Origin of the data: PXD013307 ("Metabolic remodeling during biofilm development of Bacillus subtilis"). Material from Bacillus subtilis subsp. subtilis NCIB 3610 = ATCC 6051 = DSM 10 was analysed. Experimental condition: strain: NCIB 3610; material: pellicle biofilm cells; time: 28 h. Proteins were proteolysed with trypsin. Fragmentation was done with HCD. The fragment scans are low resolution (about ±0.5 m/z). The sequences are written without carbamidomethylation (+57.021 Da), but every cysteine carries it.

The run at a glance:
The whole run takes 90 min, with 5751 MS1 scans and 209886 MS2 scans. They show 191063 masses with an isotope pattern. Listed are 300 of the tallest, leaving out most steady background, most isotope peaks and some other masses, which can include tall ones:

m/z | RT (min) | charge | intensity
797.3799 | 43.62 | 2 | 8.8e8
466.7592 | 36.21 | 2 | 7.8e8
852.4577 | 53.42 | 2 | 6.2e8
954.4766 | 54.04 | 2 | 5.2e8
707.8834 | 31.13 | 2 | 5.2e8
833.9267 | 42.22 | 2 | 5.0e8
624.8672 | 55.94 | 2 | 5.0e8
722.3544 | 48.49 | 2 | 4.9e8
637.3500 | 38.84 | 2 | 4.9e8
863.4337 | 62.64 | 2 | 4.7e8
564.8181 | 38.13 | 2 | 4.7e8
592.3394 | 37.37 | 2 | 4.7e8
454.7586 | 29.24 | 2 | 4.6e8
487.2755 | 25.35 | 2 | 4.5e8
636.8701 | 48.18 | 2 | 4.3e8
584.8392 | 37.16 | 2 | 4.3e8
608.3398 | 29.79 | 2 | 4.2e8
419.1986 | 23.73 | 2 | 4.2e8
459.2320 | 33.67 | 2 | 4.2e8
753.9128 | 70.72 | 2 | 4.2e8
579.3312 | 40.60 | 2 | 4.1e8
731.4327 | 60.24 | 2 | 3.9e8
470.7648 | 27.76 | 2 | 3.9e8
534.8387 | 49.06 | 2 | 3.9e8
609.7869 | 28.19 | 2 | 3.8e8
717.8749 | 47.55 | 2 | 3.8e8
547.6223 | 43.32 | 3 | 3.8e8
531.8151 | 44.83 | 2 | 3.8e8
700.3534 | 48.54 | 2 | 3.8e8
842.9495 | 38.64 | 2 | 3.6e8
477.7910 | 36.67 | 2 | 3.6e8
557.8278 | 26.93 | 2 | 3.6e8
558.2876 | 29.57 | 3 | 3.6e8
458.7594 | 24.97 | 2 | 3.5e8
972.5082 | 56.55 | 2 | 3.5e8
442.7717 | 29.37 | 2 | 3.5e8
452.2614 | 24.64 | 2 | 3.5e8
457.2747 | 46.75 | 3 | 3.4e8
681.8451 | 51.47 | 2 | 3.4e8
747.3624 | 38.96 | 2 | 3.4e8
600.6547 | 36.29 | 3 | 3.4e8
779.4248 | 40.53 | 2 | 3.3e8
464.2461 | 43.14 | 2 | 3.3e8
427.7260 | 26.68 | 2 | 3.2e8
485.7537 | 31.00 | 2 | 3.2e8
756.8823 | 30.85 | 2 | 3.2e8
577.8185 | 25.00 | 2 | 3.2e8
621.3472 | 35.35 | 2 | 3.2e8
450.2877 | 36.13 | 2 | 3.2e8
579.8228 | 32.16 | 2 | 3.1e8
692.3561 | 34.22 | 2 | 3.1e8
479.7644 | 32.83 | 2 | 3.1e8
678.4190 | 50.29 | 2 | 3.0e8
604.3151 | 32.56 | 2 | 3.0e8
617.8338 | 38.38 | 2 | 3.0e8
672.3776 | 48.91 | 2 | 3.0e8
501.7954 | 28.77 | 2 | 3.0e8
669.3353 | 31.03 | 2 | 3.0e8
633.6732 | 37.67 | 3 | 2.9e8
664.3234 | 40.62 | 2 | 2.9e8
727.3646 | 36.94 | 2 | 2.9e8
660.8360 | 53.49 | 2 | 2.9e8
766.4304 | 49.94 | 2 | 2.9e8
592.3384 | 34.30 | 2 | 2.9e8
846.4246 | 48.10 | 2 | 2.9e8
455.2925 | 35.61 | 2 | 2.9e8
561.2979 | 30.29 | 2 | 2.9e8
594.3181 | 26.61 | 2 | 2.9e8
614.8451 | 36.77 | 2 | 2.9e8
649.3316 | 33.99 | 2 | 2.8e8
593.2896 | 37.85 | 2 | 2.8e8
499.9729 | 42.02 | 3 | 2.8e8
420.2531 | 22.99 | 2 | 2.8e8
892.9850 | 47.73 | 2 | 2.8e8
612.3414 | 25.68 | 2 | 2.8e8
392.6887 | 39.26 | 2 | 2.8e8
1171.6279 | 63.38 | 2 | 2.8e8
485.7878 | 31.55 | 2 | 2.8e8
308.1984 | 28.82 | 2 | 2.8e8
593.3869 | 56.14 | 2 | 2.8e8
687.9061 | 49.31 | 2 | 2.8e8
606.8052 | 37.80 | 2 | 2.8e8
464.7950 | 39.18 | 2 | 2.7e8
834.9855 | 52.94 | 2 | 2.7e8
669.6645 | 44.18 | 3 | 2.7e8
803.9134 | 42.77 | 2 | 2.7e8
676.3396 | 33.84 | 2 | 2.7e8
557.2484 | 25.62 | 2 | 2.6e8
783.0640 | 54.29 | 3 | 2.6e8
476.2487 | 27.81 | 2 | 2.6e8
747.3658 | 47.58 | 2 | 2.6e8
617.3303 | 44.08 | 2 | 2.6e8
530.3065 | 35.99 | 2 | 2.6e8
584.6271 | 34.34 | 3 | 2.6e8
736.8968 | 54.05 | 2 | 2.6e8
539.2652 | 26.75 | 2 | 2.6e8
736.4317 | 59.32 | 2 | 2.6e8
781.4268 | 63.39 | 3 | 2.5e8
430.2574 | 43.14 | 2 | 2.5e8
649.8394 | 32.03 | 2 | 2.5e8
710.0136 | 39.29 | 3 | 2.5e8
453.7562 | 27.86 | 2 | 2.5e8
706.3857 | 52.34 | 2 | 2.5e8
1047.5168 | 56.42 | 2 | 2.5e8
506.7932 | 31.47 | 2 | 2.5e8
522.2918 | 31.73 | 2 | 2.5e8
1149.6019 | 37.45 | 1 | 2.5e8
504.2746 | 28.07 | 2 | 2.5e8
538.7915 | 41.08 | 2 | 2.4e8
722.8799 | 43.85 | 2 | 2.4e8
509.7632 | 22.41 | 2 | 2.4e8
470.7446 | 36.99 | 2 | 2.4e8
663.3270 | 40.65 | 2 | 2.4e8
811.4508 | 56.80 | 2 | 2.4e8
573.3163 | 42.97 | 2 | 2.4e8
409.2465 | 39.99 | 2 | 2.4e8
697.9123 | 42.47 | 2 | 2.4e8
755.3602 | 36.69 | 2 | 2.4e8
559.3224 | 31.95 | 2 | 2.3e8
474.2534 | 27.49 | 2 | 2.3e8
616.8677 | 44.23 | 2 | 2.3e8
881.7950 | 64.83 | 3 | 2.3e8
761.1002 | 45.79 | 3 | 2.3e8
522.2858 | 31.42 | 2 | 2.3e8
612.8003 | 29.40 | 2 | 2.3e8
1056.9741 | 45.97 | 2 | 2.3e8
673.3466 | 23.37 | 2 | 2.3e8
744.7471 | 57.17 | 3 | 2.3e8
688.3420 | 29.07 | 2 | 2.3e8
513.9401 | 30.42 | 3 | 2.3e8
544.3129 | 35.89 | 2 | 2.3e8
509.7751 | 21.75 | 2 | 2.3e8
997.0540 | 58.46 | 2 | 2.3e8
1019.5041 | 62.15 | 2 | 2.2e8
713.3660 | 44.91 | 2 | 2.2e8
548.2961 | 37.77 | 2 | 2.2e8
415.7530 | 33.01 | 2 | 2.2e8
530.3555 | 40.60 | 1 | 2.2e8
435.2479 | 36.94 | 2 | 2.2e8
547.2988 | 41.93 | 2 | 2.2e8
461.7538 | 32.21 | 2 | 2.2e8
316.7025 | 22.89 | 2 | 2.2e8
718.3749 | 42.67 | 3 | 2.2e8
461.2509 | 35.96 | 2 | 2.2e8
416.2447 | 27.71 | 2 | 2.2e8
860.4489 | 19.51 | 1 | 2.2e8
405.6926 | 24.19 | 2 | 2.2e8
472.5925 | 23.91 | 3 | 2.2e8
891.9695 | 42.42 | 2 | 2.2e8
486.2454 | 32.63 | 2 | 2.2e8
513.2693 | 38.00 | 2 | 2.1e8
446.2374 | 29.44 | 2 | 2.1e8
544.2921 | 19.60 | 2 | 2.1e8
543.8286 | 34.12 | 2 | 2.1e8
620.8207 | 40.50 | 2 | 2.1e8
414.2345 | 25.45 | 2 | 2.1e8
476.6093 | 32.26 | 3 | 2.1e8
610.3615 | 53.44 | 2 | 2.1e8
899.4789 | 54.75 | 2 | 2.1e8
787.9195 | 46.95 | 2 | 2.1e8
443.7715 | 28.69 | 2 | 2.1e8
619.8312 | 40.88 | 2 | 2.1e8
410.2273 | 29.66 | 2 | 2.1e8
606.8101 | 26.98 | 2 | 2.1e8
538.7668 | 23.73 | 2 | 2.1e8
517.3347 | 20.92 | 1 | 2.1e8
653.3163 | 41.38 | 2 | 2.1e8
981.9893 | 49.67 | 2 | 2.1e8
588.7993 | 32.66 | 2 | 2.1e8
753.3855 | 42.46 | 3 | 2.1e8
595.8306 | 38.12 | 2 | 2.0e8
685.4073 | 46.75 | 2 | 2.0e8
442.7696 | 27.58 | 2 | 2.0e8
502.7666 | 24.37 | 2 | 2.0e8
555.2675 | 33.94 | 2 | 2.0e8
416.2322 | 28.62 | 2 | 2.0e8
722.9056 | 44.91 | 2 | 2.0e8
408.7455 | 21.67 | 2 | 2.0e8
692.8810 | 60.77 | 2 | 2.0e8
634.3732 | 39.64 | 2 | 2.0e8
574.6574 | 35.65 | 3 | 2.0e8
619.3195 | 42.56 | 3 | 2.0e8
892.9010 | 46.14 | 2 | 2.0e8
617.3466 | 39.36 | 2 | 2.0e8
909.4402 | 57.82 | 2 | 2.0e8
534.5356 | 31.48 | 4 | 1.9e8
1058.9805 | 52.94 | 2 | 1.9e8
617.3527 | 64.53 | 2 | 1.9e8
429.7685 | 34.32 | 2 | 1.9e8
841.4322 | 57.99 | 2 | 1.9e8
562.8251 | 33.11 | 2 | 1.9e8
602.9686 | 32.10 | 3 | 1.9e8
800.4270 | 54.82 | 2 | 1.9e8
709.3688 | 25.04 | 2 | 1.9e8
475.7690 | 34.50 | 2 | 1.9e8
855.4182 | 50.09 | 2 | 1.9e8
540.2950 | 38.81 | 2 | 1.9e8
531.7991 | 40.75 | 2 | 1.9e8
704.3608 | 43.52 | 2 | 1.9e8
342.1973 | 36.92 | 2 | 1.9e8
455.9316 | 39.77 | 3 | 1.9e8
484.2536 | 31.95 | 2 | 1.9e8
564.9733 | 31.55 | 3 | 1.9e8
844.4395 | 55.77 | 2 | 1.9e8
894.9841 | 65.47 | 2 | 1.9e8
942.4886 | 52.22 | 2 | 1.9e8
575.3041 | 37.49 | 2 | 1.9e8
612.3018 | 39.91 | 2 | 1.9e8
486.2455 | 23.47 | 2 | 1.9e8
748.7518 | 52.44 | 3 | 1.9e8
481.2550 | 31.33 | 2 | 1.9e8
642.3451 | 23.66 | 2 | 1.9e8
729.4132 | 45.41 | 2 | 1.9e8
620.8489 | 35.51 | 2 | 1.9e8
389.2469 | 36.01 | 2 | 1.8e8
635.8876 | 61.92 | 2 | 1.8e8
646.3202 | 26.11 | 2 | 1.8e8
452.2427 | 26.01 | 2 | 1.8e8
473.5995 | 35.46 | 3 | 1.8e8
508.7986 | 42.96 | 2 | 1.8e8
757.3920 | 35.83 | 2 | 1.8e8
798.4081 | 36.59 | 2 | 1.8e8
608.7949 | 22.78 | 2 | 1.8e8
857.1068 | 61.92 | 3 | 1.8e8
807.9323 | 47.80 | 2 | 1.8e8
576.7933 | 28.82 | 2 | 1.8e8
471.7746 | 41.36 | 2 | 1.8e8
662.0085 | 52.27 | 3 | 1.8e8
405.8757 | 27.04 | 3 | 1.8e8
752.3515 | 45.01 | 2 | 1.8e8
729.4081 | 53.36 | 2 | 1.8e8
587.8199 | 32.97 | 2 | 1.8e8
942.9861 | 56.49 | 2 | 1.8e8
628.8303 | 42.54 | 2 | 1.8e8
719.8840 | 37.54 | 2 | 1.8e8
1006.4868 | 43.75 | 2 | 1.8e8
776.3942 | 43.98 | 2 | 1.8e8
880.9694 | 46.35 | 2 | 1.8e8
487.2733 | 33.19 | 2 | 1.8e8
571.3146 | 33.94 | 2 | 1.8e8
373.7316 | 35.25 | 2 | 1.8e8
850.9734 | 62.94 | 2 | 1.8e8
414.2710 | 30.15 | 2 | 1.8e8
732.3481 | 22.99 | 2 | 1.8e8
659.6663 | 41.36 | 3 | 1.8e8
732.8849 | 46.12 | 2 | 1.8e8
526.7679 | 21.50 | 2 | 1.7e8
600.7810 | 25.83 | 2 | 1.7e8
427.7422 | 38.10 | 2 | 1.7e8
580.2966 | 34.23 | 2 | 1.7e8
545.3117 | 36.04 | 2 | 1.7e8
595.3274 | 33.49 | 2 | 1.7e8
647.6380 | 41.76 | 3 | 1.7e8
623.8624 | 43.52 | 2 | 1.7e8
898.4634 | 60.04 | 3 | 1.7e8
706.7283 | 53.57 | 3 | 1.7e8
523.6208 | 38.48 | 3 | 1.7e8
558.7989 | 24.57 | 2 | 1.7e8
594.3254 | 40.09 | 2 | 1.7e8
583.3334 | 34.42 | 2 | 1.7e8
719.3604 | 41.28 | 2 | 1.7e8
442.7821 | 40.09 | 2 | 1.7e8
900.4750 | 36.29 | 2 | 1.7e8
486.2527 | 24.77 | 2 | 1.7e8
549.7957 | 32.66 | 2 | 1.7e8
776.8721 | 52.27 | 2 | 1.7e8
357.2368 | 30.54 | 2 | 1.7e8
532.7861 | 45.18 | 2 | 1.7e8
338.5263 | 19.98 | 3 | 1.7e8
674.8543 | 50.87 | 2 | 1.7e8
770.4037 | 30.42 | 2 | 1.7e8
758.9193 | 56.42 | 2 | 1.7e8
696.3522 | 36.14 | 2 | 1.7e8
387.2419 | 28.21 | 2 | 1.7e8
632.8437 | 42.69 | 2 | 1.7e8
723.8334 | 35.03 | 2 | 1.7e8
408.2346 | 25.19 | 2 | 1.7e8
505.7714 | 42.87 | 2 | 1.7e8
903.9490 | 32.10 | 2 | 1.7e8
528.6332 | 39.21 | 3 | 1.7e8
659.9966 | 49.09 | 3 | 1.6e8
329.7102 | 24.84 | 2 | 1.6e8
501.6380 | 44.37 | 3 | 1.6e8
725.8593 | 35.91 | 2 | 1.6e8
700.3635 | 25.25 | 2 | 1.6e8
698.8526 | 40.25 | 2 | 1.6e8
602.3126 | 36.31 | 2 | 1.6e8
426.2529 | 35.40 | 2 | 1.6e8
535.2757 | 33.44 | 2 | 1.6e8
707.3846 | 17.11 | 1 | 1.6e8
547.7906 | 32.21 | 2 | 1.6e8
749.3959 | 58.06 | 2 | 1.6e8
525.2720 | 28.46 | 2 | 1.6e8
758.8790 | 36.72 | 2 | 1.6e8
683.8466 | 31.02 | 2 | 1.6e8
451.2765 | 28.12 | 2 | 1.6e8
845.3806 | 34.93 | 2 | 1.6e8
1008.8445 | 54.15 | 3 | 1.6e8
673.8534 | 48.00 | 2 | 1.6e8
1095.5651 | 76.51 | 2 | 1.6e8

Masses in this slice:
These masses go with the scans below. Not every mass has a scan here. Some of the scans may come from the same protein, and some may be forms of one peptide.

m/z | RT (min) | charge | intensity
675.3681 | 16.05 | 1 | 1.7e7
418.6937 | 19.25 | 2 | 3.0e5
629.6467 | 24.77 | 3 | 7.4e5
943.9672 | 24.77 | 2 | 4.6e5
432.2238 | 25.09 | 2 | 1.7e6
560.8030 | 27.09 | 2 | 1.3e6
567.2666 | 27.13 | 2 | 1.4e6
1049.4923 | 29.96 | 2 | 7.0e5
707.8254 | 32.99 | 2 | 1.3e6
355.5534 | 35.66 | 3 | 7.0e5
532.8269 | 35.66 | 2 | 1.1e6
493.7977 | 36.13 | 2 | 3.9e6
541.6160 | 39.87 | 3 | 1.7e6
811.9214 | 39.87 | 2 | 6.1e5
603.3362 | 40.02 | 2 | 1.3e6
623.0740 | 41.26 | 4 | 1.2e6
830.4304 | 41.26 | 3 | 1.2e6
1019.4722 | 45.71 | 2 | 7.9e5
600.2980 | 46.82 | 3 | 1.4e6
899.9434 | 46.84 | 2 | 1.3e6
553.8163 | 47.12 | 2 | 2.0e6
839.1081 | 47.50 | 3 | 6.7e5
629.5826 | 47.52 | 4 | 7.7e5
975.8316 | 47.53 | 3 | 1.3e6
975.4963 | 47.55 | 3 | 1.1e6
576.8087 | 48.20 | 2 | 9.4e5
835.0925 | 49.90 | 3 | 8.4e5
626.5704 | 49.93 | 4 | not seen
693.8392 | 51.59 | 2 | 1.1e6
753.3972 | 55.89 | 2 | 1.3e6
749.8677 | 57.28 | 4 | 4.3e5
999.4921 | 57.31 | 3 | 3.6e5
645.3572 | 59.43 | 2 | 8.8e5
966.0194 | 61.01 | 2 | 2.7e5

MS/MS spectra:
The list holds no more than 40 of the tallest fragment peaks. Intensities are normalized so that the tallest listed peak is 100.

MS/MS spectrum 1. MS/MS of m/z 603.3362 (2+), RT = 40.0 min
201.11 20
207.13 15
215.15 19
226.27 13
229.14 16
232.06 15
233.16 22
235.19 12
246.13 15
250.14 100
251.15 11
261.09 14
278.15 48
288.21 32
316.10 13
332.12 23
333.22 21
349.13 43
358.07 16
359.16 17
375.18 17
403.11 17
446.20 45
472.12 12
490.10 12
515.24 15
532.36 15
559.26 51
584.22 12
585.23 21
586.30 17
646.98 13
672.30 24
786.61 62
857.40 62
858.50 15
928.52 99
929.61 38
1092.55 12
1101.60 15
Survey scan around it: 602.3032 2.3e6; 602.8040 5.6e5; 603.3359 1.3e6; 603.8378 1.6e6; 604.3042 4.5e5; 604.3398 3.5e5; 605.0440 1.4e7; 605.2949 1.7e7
Peak annotations: 232.06 is y2, 446.20 is y4, 559.26 is y5, 672.30 is y6, 786.61 is y7, 857.40 is y8, 928.52 is y9, 278.15 is b2, 349.13 is b3, 215.15 is y2-NH3, 316.10 is y3-NH3, 261.09 is b2-NH3, 332.12 is b3-NH3, 403.11 is b4-NH3, 250.14 is a2, 858.50 is y8 isotope, 929.61 is y9 isotope
Suggested sequence: NYAANLILTGR
Probability: 0.99
Runners-up: none

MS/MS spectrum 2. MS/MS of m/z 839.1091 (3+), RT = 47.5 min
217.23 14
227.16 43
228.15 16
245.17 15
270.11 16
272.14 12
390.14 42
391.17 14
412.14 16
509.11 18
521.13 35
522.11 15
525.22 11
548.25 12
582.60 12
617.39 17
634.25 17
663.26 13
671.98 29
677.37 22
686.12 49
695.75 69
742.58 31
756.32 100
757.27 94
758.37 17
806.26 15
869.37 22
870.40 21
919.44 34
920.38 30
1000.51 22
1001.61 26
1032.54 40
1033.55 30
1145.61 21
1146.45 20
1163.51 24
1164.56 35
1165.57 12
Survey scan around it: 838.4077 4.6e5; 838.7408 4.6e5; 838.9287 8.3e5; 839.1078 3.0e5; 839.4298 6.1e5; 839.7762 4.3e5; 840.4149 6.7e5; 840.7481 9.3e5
Peak annotations: 272.14 is y2, 548.25 is y4, 677.37 is y5, 919.44 is y7, 1032.54 is y8, 1145.61 is y9, 525.22 is b12 2+, 617.39 is b14 2+, 686.12 is b15 2+, 742.58 is b16 2+, 806.26 is y6 or y14 2+, 1033.55 is y8 isotope
Suggested sequence: RAGLSSFGAGGSNAHIILEEYIPR
Probability: 0.90
Runners-up: none

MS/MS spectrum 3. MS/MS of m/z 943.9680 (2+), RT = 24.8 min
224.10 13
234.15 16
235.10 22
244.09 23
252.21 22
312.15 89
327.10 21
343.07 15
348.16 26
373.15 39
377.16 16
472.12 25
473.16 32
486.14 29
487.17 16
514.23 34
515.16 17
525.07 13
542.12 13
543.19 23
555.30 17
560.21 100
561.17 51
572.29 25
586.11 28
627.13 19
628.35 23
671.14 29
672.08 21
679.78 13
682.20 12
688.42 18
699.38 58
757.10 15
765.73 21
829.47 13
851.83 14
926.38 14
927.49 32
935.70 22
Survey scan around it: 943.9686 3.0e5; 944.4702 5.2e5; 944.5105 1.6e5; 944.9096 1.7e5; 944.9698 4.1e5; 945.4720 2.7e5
Peak annotations: 234.15 is y2, 348.16 is y3, 560.21 is y5, 688.42 is y6, 377.16 is b3, 514.23 is b4, 543.19 is y5-NH3, 235.10 is a2, 486.14 is a4
Suggested sequence: YVNHIEQTTIQPDNSK
Probability: 0.90
Runners-up: none

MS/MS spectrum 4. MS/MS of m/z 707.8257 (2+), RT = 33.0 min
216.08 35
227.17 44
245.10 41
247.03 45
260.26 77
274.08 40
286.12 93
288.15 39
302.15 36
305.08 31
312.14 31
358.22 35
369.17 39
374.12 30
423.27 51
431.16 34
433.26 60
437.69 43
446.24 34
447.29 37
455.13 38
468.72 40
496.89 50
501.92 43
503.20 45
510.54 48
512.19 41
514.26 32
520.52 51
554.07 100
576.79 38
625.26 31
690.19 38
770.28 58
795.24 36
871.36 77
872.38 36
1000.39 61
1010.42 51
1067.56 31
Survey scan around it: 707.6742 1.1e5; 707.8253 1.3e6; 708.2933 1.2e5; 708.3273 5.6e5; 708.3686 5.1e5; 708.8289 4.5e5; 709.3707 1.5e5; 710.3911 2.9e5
Peak annotations: 260.26 is y2, 423.27 is y3, 770.28 is y6, 871.36 is y7, 1000.39 is y8, 286.12 is b3, 872.38 is y7 isotope
Suggested sequence: IGDEETTDMYLK
Probability: 0.99
Runners-up: none

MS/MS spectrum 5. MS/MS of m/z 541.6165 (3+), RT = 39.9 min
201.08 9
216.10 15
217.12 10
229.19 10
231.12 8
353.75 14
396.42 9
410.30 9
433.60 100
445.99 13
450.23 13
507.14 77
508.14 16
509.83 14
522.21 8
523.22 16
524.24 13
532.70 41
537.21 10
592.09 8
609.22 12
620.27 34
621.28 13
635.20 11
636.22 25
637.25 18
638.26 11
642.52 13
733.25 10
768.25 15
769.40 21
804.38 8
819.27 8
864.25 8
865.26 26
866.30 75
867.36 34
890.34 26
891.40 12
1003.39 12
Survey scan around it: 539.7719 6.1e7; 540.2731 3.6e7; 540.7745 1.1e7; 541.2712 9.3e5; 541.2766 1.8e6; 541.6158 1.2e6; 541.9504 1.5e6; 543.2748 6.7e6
Peak annotations: 450.23 is y4, 507.14 is y5, 620.27 is y6, 733.25 is y7, 804.38 is y8, 609.22 is b5, 353.75 is b6 2+, 819.27 is b7, 410.30 is b7 2+, 890.34 is b8, 445.99 is b8 2+, 1003.39 is b9, 592.09 is b5-NH3, 508.14 is y5 isotope, 621.28 is y6 isotope, 891.40 is b8 isotope
Suggested sequence: QVHDEPIAIIGMSGR
Probability: 0.99
Runners-up: none

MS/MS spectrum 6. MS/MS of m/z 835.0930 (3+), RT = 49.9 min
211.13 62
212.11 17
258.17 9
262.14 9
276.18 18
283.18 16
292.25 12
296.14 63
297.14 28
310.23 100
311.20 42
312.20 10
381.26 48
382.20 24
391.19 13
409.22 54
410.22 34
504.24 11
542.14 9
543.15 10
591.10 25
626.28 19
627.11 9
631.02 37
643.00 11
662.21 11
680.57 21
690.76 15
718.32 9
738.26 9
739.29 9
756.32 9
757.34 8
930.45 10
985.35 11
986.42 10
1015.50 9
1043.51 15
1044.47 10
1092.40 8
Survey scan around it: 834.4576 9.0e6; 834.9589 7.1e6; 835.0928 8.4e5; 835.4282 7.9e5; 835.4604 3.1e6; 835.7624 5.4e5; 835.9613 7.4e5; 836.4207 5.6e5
Peak annotations: 262.14 is y2, 409.22 is y3, 680.57 is y6, 930.45 is b9, 1043.51 is b10, 626.28 is b12 2+, 690.76 is b14 2+, 504.24 is y4-H2O, 756.32 is b7-H2O, 391.19 is a3 or y3-H2O, 1044.47 is b10 isotope
Suggested sequence: DRFGAINGVIHAAGIESDSAIFDK
Probability: 0.90
Runners-up: none

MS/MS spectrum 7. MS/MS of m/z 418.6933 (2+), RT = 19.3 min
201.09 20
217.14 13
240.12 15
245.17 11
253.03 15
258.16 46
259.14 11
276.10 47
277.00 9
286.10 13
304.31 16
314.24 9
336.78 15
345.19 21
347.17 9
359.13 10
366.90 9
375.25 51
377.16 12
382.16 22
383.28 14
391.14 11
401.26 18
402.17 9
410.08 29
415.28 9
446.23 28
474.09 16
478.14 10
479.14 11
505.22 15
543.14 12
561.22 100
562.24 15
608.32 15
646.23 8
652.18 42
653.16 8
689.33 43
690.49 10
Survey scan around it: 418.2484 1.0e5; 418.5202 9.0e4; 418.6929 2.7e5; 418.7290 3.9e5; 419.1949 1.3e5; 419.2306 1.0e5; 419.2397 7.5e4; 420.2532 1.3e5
Peak annotations: 276.10 is y2, 391.14 is y3, 505.22 is y4, 652.18 is y5, 375.25 is y6 2+, 446.23 is b4, 561.22 is b5, 258.16 is y2-H2O, 314.24 is b3-H2O, 543.14 is b5-H2O, 562.24 is b5 isotope, 653.16 is y5 isotope
Suggested sequence: SPFNDEK
Probability: 0.99
Runners-up: none

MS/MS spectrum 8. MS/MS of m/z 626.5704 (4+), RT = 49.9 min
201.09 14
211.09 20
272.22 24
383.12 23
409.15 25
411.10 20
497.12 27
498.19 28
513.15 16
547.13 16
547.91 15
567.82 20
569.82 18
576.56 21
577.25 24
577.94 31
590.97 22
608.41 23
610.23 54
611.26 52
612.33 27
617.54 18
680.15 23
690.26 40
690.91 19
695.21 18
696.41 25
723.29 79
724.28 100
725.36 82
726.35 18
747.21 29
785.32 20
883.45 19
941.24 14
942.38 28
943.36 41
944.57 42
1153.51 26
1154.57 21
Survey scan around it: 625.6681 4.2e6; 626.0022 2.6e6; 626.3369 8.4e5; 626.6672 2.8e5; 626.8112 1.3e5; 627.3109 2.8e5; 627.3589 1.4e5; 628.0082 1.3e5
The same neutral mass as scan 6, at another charge and at about the same time. Recurring here: scan 6's b14 2+, y3 and y6.
Peak annotations: 409.15 is y3, 680.15 is y6, 272.22 is b2, 547.13 is b5, 590.97 is b11 2+, 690.26 is b14 2+, 747.21 is b15 2+
Suggested sequence: DRFGAINGVIHAAGIESDSAIFDK
Probability: 0.90
Runners-up: none

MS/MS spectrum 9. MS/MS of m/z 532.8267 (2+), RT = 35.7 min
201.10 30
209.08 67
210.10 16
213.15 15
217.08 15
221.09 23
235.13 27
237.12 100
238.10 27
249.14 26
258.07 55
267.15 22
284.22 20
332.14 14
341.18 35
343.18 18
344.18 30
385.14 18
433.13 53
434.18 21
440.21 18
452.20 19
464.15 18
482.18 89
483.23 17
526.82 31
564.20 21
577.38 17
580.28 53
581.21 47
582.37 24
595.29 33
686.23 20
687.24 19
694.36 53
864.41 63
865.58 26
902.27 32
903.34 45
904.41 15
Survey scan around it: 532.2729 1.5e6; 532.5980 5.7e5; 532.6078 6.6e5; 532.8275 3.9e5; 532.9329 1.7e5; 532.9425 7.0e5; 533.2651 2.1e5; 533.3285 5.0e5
Peak annotations: 385.14 is y3, 482.18 is y4, 595.29 is y5, 694.36 is y6, 864.41 is y8, 201.10 is b2, 258.07 is b3, 464.15 is y4-H2O, 452.20 is b5-H2O, 343.18 is a4, 483.23 is y4 isotope, 865.58 is y8 isotope
Suggested sequence: SLGLVLPHTK
Probability: 0.99
Runners-up: none

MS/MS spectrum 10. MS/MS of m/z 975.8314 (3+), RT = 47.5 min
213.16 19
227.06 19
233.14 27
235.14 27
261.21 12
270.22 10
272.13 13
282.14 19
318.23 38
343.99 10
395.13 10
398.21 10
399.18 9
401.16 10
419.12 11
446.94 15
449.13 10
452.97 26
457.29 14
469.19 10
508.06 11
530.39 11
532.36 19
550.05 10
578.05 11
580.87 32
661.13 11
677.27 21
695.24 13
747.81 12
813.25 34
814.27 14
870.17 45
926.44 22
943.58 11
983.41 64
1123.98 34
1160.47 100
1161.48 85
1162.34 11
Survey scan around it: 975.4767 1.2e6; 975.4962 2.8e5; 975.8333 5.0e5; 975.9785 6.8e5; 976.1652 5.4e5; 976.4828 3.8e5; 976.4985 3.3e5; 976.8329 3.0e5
Peak annotations: 870.17 is y16 2+, 983.41 is y18 2+, 1123.98 is y21 2+, 261.21 is b2, 318.23 is b3, 449.13 is b4, 532.36 is b5-H2O, 233.14 is a2
Suggested sequence: FLGMTEPAIPEPATQAPLAQENKDEVK as its M+1 isotope
Probability: 0.80
Runners-up: something unlisted 0.20

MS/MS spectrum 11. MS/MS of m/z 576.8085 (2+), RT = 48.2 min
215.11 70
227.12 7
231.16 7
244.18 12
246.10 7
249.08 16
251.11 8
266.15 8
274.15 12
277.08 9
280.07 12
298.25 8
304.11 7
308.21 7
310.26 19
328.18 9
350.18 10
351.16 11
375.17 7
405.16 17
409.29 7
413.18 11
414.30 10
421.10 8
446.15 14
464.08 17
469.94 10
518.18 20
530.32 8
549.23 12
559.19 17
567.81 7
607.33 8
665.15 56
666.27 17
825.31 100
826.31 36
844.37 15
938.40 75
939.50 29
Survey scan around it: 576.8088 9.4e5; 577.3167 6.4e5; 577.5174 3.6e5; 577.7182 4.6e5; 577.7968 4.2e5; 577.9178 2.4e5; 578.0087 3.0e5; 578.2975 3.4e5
Peak annotations: 304.11 is y2, 405.16 is y3, 518.18 is y4, 665.15 is y5, 825.31 is y6, 413.18 is y6 2+, 938.40 is y7, 469.94 is y7 2+, 215.11 is b2, 328.18 is b3, 310.26 is b3-H2O, 607.33 is a5, 567.81 is p-H2O 2+, 666.27 is y5 isotope, 826.31 is y6 isotope, 939.50 is y7 isotope
Suggested sequence: TLICFLTER
Probability: 0.99
Runners-up: none

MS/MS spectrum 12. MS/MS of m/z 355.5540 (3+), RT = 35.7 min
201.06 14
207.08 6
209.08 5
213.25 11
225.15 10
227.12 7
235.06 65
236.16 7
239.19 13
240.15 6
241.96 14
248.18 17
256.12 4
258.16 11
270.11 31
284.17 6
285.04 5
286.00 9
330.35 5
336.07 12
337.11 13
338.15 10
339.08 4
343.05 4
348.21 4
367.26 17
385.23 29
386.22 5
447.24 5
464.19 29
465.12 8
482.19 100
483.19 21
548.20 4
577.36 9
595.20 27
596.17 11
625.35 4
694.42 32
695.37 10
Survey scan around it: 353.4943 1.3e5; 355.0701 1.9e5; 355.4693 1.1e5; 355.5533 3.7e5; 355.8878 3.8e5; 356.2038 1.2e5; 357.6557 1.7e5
Same neutral mass as scan 9, at another charge and at about the same time. The peaks in common include that scan's b2, b3, y3, y4, y5 and y6.
Peak annotations: 248.18 is y2, 385.23 is y3, 482.19 is y4, 595.20 is y5, 694.42 is y6, 348.21 is y6 2+, 270.11 is y7 3+, 201.06 is b2, 258.16 is b3, 367.26 is y3-H2O, 464.19 is y4-H2O, 577.36 is y5-H2O, 386.22 is y3 isotope, 465.12 is y4-H2O isotope, 483.19 is y4 isotope, 596.17 is y5 isotope, 695.37 is y6 isotope
Suggested sequence: SLGLVLPHTK
Probability: 0.99
Runners-up: none

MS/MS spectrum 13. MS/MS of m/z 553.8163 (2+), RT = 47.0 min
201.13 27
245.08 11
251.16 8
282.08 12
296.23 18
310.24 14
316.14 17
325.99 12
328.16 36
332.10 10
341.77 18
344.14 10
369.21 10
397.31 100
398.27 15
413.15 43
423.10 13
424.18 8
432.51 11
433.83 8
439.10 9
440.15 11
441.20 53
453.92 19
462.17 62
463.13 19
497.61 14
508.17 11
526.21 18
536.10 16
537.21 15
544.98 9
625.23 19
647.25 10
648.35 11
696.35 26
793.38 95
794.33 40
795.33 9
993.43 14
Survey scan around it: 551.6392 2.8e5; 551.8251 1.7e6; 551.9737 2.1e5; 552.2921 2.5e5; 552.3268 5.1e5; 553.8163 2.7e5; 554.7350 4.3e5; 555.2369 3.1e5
Peak annotations: 462.17 is y4, 625.23 is y5, 696.35 is y6, 793.38 is y7, 397.31 is y7 2+, 453.92 is y8 2+, 993.43 is y9, 201.13 is b2, 296.23 is b3-H2O, 544.98 is p-H2O 2+, 463.13 is y4 isotope, 794.33 is y7 isotope
Suggested sequence: ISLPAYPFAK
Probability: 0.99
Runners-up: none

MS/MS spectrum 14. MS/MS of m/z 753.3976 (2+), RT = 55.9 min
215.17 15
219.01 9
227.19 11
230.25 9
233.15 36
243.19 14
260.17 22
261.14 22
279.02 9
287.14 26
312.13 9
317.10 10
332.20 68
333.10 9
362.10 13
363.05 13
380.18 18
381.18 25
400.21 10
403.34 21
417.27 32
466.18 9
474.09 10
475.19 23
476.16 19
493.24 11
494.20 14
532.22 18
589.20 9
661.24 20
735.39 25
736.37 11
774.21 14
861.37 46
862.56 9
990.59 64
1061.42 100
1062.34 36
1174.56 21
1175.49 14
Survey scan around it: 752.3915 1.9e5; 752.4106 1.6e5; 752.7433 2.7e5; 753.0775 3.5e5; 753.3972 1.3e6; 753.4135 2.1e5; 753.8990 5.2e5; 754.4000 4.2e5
Peak annotations: 417.27 is y3, 532.22 is y4, 661.24 is y5, 774.21 is y6, 861.37 is y7, 990.59 is y8, 1061.42 is y9, 1174.56 is y10, 332.20 is b3, 287.14 is y2-NH3, 400.21 is y3-NH3, 862.56 is y7 isotope, 1062.34 is y9 isotope, 1175.49 is y10 isotope
Suggested sequence: LAFIAESLEDLER
Probability: 0.99
Runners-up: none

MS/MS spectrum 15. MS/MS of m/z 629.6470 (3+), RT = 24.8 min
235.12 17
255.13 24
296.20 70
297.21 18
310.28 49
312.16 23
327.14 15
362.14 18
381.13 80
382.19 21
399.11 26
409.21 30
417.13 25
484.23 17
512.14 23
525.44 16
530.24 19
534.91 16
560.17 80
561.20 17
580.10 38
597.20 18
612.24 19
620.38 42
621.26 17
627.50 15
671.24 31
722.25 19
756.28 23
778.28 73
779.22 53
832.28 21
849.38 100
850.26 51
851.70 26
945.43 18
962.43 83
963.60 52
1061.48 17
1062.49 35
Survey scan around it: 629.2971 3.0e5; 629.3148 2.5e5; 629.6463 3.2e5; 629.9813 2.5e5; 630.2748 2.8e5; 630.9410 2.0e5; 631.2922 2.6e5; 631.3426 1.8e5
Peak annotations: 560.17 is y5, 627.50 is b5, 756.28 is b6, 484.23 is b8-H2O 2+, 534.91 is b9-H2O 2+, 235.12 is a2, 561.20 is y5 isotope
Suggested sequence: YVNHIEQTTIQPDNSK
Probability: 0.60
Runners-up: something unlisted 0.40

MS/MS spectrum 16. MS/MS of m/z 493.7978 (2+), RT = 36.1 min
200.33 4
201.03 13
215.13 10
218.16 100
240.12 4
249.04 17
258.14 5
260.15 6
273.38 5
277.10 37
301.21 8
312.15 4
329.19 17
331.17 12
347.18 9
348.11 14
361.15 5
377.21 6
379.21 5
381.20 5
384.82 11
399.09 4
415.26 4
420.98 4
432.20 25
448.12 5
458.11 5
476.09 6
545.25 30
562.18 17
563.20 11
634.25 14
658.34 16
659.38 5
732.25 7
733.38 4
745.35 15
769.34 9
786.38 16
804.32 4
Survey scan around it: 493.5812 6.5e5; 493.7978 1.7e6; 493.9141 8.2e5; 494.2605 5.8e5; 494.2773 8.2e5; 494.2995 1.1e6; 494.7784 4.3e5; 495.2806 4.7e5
Peak annotations: 260.15 is y2, 331.17 is y3, 432.20 is y4, 545.25 is y5, 658.34 is y6, 786.38 is y7, 201.03 is b2, 329.19 is b3, 415.26 is y4-NH3, 769.34 is y7-NH3, 384.82 is y7-H2O 2+, 312.15 is b3-NH3, 301.21 is a3, 659.38 is y6 isotope
Suggested sequence: AEQLLTAIK
Probability: 0.99
Runners-up: none

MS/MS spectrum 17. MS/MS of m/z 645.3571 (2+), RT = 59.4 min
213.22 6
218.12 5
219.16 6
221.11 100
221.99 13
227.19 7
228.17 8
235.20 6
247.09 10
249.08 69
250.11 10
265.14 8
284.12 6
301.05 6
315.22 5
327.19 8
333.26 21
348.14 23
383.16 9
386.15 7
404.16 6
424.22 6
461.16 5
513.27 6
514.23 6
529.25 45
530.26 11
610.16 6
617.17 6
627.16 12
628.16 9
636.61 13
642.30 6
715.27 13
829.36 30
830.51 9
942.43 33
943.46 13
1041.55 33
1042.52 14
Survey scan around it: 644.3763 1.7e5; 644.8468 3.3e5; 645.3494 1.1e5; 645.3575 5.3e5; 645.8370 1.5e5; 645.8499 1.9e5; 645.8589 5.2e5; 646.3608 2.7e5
Peak annotations: 333.26 is y2, 529.25 is y4, 715.27 is y5, 829.36 is y6, 942.43 is y7, 1041.55 is y8, 249.08 is b2, 348.14 is b3, 461.16 is b4, 315.22 is y2-H2O, 221.11 is a2, 636.61 is p-H2O 2+, 530.26 is y4 isotope, 830.51 is y6 isotope, 943.46 is y7 isotope, 1042.52 is y8 isotope
Suggested sequence: TFVINWPVWK
Probability: 0.99
Runners-up: none

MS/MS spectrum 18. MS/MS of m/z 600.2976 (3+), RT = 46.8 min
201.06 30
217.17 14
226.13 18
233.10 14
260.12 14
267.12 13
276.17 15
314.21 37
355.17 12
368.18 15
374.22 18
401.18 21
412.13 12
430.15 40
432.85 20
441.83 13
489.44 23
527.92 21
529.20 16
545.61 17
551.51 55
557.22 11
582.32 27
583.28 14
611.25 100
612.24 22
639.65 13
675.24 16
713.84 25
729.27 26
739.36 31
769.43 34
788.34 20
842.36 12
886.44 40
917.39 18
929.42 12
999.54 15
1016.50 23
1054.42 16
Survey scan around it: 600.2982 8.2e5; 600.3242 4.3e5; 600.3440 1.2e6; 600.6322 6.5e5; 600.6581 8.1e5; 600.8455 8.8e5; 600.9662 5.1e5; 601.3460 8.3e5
Peak annotations: 260.12 is y2, 374.22 is y3, 675.24 is y5, 788.34 is y6, 917.39 is y7, 1054.42 is y8, 527.92 is y8 2+, 551.51 is y14 3+, 441.83 is b8 2+, 355.17 is b3-H2O, 432.85 is b8-H2O 2+
Suggested sequence: FPQADSVHELWDNLK
Probability: 0.99
Runners-up: none

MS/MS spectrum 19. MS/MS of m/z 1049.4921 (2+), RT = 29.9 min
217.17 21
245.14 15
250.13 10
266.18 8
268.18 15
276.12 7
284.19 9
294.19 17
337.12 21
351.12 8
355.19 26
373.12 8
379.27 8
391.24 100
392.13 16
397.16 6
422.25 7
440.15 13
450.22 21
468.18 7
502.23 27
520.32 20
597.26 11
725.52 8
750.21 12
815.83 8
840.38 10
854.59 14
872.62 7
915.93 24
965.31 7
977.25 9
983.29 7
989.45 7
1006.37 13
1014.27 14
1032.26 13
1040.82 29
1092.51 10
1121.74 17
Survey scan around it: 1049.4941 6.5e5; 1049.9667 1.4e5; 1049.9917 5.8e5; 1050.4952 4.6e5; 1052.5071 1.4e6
Peak annotations: 294.19 is y2, 391.24 is y3, 520.32 is y4, 1006.37 is y8, 815.83 is y13 2+, 872.62 is y14 2+, 915.93 is y15 2+, 965.31 is y16 2+, 268.18 is b3, 355.19 is b4, 468.18 is b5, 597.26 is b6, 840.38 is b8, 1092.51 is b10, 854.59 is b15 2+, 276.12 is y2-H2O, 373.12 is y3-H2O, 502.23 is y4-H2O, 989.45 is y8-NH3, 250.13 is b3-H2O, 337.12 is b4-H2O, 450.22 is b5-H2O, 725.52 is b7 or b13 2+, 1040.82 is p-H2O 2+, 392.13 is y3 isotope
Suggested sequence: APVSIEQDHDQQTEEPFK
Probability: 0.99
Runners-up: none

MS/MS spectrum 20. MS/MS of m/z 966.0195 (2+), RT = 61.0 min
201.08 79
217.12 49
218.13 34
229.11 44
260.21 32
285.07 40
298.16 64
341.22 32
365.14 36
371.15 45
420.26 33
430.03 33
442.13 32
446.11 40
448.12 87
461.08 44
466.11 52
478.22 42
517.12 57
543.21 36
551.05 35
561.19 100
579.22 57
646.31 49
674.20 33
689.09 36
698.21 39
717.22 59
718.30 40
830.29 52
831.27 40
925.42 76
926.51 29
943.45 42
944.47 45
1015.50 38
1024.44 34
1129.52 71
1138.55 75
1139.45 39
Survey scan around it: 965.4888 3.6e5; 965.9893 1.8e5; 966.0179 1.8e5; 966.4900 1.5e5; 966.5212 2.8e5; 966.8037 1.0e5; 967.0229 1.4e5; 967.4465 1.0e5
Peak annotations: 218.13 is y2, 365.14 is y3, 478.22 is y4, 698.21 is y6, 925.42 is y9, 1024.44 is y10, 1138.55 is y12, 466.11 is b5, 579.22 is b6, 285.07 is b4-H2O, 448.12 is b5-H2O, 561.19 is b6-H2O, 926.51 is y9 isotope, 1139.45 is y12 isotope
Suggested sequence: SGGTYLITGGVGGLGYLFAK
Probability: 0.90
Runners-up: none

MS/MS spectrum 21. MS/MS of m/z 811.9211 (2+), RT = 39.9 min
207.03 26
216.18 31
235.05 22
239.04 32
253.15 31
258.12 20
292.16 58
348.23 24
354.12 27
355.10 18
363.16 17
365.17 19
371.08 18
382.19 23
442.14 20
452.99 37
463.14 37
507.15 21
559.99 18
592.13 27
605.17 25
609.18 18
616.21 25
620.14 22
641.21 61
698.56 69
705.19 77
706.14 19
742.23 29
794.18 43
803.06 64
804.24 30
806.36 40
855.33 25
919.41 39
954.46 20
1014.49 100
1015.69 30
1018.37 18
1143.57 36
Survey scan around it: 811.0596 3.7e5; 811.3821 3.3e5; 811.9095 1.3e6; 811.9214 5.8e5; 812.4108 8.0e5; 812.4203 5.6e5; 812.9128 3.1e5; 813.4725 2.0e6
The same neutral mass as scan 5, in a different charge state and at about the same time. Shared peaks include scan 5's b5, y5 and y6.
Peak annotations: 507.15 is y5, 620.14 is y6, 1014.49 is y10, 1143.57 is y11, 698.56 is y13 2+, 365.17 is b3, 609.18 is b5, 348.23 is b3-NH3, 463.14 is b4-NH3, 592.13 is b5-NH3, 803.06 is p-H2O 2+, 1015.69 is y10 isotope
Suggested sequence: QVHDEPIAIIGMSGR
Probability: 0.99
Runners-up: none

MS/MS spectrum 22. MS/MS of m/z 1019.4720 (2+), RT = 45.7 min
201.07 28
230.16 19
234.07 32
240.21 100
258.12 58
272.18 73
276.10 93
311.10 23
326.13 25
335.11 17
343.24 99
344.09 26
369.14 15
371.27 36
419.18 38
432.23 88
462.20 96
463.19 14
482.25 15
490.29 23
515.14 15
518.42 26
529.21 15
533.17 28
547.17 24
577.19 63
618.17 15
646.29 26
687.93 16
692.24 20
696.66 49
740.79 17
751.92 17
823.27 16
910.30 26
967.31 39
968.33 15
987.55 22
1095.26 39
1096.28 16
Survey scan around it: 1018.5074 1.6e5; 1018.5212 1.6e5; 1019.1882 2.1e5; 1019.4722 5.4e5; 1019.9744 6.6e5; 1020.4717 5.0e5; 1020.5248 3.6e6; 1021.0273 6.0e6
Peak annotations: 276.10 is y2, 462.20 is y3, 577.19 is y4, 692.24 is y5, 823.27 is y6, 910.30 is y7, 967.31 is y8, 1095.26 is y9, 696.66 is y12 2+, 201.07 is b2, 258.12 is b3, 371.27 is b4, 518.42 is b5, 646.29 is b6, 687.93 is y12-H2O 2+, 751.92 is y13-H2O 2+, 230.16 is a3, 490.29 is a5, 463.19 is y3 isotope, 968.33 is y8 isotope, 1096.28 is y9 isotope
Suggested sequence: VTGIFQPAEQGSMDDWTR
Probability: 0.99
Runners-up: none

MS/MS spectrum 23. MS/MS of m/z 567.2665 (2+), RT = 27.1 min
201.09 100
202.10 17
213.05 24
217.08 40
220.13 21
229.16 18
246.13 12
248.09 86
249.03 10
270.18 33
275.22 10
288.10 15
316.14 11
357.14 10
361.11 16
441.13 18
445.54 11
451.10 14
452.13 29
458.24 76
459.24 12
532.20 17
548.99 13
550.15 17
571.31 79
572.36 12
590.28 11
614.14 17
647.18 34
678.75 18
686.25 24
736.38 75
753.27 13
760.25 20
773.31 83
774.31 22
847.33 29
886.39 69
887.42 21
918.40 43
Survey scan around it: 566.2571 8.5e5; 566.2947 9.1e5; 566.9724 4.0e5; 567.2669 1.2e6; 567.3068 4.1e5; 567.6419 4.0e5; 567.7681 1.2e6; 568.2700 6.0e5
Peak annotations: 458.24 is y4, 571.31 is y5, 686.25 is y6, 773.31 is y7, 886.39 is y8, 248.09 is b2, 441.13 is y4-NH3, 220.13 is a2, 361.11 is y3 or b3, 459.24 is y4 isotope, 572.36 is y5 isotope, 774.31 is y7 isotope, 887.42 is y8 isotope
Suggested sequence: SCISDIPGER
Probability: 0.99
Runners-up: none

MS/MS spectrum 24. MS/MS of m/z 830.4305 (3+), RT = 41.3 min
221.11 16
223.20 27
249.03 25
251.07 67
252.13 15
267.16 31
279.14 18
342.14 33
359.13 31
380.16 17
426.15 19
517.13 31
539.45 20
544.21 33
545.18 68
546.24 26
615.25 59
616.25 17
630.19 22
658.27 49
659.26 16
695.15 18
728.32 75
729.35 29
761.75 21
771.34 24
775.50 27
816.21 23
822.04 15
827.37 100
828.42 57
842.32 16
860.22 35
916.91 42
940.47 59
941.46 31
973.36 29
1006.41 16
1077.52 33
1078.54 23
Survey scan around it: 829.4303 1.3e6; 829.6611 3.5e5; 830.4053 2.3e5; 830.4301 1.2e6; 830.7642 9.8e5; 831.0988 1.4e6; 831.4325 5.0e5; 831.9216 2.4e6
Peak annotations: 359.13 is y3, 544.21 is y5, 615.25 is y6, 728.32 is y7, 827.37 is y8, 940.47 is y9, 1077.52 is y10, 539.45 is y10 2+, 426.15 is y12 3+, 860.22 is y16 2+, 916.91 is y17 2+, 279.14 is b2, 545.18 is b4, 658.27 is b5, 771.34 is b6, 842.32 is b7, 775.50 is b13 2+, 342.14 is y3-NH3, 251.07 is a2, 380.16 is a3, 517.13 is a4 or b13 3+, 973.36 is b17 2+ or y18 2+, 546.24 is b4 isotope, 616.25 is y6 isotope, 659.26 is b5 isotope, 729.35 is y7 isotope, 828.42 is y8 isotope, 941.46 is y9 isotope, 1078.54 is y10 isotope
Suggested sequence: MFEHILAQQDAQHLVIAGQPSR
Probability: 0.99
Runners-up: none

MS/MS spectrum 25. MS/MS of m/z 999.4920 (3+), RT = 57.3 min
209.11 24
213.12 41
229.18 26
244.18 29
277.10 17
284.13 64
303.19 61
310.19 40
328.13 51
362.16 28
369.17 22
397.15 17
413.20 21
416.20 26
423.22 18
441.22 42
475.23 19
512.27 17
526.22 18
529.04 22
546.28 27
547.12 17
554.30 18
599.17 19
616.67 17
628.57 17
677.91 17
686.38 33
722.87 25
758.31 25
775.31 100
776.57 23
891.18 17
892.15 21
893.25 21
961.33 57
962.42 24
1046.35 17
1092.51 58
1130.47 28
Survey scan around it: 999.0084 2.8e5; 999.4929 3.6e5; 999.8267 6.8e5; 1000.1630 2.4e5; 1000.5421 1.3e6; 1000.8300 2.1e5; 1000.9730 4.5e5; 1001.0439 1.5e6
Peak annotations: 303.19 is y2, 775.31 is y6, 961.33 is y7, 1092.51 is y8, 628.57 is y9 2+, 1046.35 is b9, 616.67 is b11 2+, 722.87 is b13 2+, 416.20 is b4-H2O, 758.31 is b14 2+ or y6-NH3, 962.42 is y7 isotope
Suggested sequence: AFQSIKEELGEPDAILYMWPMEDKR
Probability: 0.90
Runners-up: none

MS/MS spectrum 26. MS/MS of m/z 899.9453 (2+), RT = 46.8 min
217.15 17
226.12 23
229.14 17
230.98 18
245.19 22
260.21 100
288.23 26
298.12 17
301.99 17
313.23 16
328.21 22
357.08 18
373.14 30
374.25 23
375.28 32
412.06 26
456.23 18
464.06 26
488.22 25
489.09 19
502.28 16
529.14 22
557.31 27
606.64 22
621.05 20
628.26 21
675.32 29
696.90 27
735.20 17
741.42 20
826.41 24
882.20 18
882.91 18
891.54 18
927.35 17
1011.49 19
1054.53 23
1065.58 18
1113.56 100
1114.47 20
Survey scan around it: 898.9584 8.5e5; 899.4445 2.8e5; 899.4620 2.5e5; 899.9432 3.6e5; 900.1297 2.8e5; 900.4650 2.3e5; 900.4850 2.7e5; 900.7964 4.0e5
Same neutral mass as scan 18, at another charge and at about the same time. Shared peaks include that scan's y2, y3, y5 and y8.
Peak annotations: 260.21 is y2, 374.25 is y3, 675.32 is y5, 1054.53 is y8, 621.05 is y10 2+, 826.41 is y14 2+, 245.19 is b2, 373.14 is b3, 1011.49 is b9, 628.26 is b6-H2O, 217.15 is a2
Suggested sequence: FPQADSVHELWDNLK
Probability: 0.99
Runners-up: none

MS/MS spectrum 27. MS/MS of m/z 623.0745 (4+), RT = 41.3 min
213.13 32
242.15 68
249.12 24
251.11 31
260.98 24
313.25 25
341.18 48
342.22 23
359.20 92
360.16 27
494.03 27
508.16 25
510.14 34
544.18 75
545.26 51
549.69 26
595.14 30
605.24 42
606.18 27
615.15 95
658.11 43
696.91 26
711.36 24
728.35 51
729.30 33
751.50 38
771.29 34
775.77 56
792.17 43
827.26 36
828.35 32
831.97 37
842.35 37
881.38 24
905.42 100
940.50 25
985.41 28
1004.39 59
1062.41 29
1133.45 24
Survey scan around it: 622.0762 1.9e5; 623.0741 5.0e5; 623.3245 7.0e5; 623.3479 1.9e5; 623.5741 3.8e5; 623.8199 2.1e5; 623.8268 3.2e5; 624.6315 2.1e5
Same neutral mass as scan 24, at another charge and at about the same time. The peaks in common include scan 24's b7, b13 2+, y3, y5, y6, y7, y8 and y9.
Peak annotations: 359.20 is y3, 544.18 is y5, 615.15 is y6, 728.35 is y7, 827.26 is y8, 940.50 is y9, 658.11 is b5, 771.29 is b6, 842.35 is b7, 549.69 is b9 2+, 775.77 is b13 2+, 831.97 is b14 2+, 881.38 is b15 2+, 260.98 is b2-H2O, 251.11 is a2, 711.36 is y7-NH3 or b19 3+, 360.16 is y3 isotope
Suggested sequence: MFEHILAQQDAQHLVIAGQPSR
Probability: 0.99
Runners-up: none

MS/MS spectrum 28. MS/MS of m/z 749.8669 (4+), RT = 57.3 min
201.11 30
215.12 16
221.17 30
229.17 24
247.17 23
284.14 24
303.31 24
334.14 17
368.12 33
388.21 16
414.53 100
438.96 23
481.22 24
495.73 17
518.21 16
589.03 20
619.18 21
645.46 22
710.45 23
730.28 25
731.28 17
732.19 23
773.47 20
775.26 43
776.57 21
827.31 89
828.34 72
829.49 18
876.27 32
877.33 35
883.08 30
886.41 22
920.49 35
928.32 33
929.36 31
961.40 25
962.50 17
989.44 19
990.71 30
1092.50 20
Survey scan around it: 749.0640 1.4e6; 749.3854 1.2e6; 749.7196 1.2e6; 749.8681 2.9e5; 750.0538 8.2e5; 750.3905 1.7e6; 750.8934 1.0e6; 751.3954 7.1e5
The same neutral mass as scan 25, in a different charge state and at about the same time. Recurring here: scan 25's y2, y6, y7 and y8.
Peak annotations: 303.31 is y2, 775.26 is y6, 388.21 is y6 2+, 961.40 is y7, 481.22 is y7 2+, 1092.50 is y8, 883.08 is y14 2+, 589.03 is y14 3+, 201.11 is b2-H2O, 962.50 is y7 isotope
Suggested sequence: AFQSIKEELGEPDAILYMWPMEDKR
Probability: 0.90
Runners-up: none

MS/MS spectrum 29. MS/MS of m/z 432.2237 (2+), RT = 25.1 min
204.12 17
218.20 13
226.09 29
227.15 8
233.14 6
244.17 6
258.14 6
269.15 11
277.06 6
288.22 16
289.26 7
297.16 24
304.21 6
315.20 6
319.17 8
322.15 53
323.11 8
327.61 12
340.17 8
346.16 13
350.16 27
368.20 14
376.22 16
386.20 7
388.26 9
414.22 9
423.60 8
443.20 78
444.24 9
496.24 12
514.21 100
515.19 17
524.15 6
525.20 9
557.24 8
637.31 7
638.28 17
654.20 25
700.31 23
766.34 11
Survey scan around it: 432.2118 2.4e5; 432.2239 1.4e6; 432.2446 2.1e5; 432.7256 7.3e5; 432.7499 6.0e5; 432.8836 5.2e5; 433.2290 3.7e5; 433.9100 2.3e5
Peak annotations: 218.20 is y2, 346.16 is y4, 443.20 is y5, 514.21 is y6, 258.14 is y6 2+, 700.31 is y7, 350.16 is b2, 496.24 is y6-H2O, 557.24 is b5-H2O, 322.15 is a2, 444.24 is y5 isotope, 515.19 is y6 isotope
Suggested sequence: YWAPGAAK
Probability: 0.99
Runners-up: none

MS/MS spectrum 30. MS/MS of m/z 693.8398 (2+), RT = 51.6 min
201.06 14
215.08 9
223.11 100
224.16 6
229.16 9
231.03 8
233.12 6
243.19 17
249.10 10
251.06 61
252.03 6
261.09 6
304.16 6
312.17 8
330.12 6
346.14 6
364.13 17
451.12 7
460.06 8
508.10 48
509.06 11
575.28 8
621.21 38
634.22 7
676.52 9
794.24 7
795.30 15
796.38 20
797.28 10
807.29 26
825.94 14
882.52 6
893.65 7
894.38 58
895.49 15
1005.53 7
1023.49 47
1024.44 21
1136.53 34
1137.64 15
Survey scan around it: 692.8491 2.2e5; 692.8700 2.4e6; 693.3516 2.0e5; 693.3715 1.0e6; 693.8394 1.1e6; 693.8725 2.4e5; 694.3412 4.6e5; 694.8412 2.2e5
Peak annotations: 304.16 is y2, 451.12 is y3, 508.10 is y4, 621.21 is y5, 807.29 is y6, 894.38 is y7, 1023.49 is y8, 1136.53 is y9, 251.06 is b2, 364.13 is b3, 1005.53 is y8-H2O, 233.12 is b2-H2O, 346.14 is b3-H2O, 223.11 is a2, 509.06 is y4 isotope, 895.49 is y7 isotope, 1024.44 is y8 isotope, 1137.64 is y9 isotope
Suggested sequence: SYLESWIGFER
Probability: 0.99
Runners-up: none

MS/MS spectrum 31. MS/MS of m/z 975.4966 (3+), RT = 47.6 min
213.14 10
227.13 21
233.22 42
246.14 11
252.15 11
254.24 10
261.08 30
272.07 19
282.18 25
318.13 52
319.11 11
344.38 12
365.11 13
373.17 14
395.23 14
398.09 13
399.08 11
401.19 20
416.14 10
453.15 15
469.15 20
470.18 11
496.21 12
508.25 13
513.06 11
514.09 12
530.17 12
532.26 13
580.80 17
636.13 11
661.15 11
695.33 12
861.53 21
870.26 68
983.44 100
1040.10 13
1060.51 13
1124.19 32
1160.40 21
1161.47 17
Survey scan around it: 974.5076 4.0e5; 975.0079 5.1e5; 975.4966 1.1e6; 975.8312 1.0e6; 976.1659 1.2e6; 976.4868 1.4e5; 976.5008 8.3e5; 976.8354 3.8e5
Peak annotations: 246.14 is y2, 861.53 is y7, 1060.51 is y9, 636.13 is y11 2+, 870.26 is y16 2+, 983.44 is y18 2+, 261.08 is b2, 318.13 is b3, 532.26 is b5-H2O, 233.22 is a2
Suggested sequence: FLGMTEPAIPEPATQAPLAQENKDEVK
Probability: 0.90
Runners-up: none

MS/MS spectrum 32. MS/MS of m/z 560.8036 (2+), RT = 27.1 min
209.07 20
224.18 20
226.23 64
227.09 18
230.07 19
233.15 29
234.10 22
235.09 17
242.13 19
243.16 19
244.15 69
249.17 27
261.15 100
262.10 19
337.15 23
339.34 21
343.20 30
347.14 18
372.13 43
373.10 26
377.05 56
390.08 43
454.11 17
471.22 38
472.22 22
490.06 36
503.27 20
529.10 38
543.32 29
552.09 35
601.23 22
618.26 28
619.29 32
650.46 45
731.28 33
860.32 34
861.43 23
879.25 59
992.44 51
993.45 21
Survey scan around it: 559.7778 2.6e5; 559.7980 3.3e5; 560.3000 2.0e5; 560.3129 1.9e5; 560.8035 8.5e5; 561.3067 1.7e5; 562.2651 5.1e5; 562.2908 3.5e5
Peak annotations: 261.15 is y2, 390.08 is y3, 503.27 is y4, 650.46 is y5, 879.25 is y7, 992.44 is y8, 242.13 is b2, 471.22 is b4, 618.26 is b5, 731.28 is b6, 860.32 is b7, 224.18 is b2-H2O, 339.34 is b3-NH3, 454.11 is b4-NH3, 601.23 is b5-NH3, 552.09 is p-H2O 2+, 861.43 is b7 isotope, 993.45 is y8 isotope
Suggested sequence: KLNDFIENK
Probability: 0.99
Runners-up: none

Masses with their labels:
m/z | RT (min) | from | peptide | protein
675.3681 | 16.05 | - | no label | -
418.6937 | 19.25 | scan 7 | SPFNDEK | pksM
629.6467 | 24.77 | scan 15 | YVNHIEQTTIQPDNSK (uncertain) | pksM, if the peptide is right
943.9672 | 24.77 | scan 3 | YVNHIEQTTIQPDNSK | pksM
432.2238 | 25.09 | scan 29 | YWAPGAAK | pksM
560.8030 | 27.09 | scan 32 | KLNDFIENK | pksM
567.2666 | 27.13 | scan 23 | SCISDIPGER | pksM
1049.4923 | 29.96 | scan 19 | APVSIEQDHDQQTEEPFK | pksM
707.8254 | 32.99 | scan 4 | IGDEETTDMYLK | pksM
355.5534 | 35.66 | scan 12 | SLGLVLPHTK | pksM
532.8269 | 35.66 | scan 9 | SLGLVLPHTK | pksM
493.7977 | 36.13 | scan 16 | AEQLLTAIK | pksM
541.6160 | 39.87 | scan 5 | QVHDEPIAIIGMSGR | pksM
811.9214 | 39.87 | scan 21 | QVHDEPIAIIGMSGR | pksM
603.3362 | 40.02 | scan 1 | NYAANLILTGR | pksM
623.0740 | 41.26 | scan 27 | MFEHILAQQDAQHLVIAGQPSR | pksM
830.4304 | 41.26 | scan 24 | MFEHILAQQDAQHLVIAGQPSR | pksM
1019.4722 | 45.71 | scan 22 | VTGIFQPAEQGSMDDWTR | pksM
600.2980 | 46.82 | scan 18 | FPQADSVHELWDNLK | pksM
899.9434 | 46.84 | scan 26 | FPQADSVHELWDNLK | pksM
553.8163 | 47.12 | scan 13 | ISLPAYPFAK | pksM
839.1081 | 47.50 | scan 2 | RAGLSSFGAGGSNAHIILEEYIPR | pksM
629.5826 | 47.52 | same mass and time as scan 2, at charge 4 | RAGLSSFGAGGSNAHIILEEYIPR | pksM
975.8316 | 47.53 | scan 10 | FLGMTEPAIPEPATQAPLAQENKDEVK as its M+1 isotope (uncertain) | pksM, if the peptide is right
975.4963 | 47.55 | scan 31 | FLGMTEPAIPEPATQAPLAQENKDEVK | pksM
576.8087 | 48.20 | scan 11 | TLICFLTER | pksM
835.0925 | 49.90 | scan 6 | DRFGAINGVIHAAGIESDSAIFDK | pksM
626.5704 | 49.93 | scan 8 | DRFGAINGVIHAAGIESDSAIFDK | pksM
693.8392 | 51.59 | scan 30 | SYLESWIGFER | pksM
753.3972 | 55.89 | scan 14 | LAFIAESLEDLER | pksM
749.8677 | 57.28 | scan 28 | AFQSIKEELGEPDAILYMWPMEDKR | pksM
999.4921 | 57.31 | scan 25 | AFQSIKEELGEPDAILYMWPMEDKR | pksM
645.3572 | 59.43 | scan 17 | TFVINWPVWK | pksM
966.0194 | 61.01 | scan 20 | SGGTYLITGGVGGLGYLFAK | pksM

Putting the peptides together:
- Scans 1, 2, 3, 4, 5, 6, 7, 8, 9, 11, 12, 13, 14, 16, 17, 18, 19, 20, 21, 22, 23, 24, 25, 26, 27, 28, 29, 30, 31 and 32: 24 peptides of Polyketide synthase PksM (pksM, P40872). These scans cover residues 2715-2738, 2766-2774, 2801-2822, 2887-2896, 2899-2924, 2946-2954, 3003-3027, 3065-3103, 3125-3140, 3143-3162, 3167-3184, 3220-3243, 3314-3323, 3329-3340, 3355-3376, 3380-3406, 3526-3555 and 3559-3568 of its 4262 residues. Scans 10 and 15 may belong here too.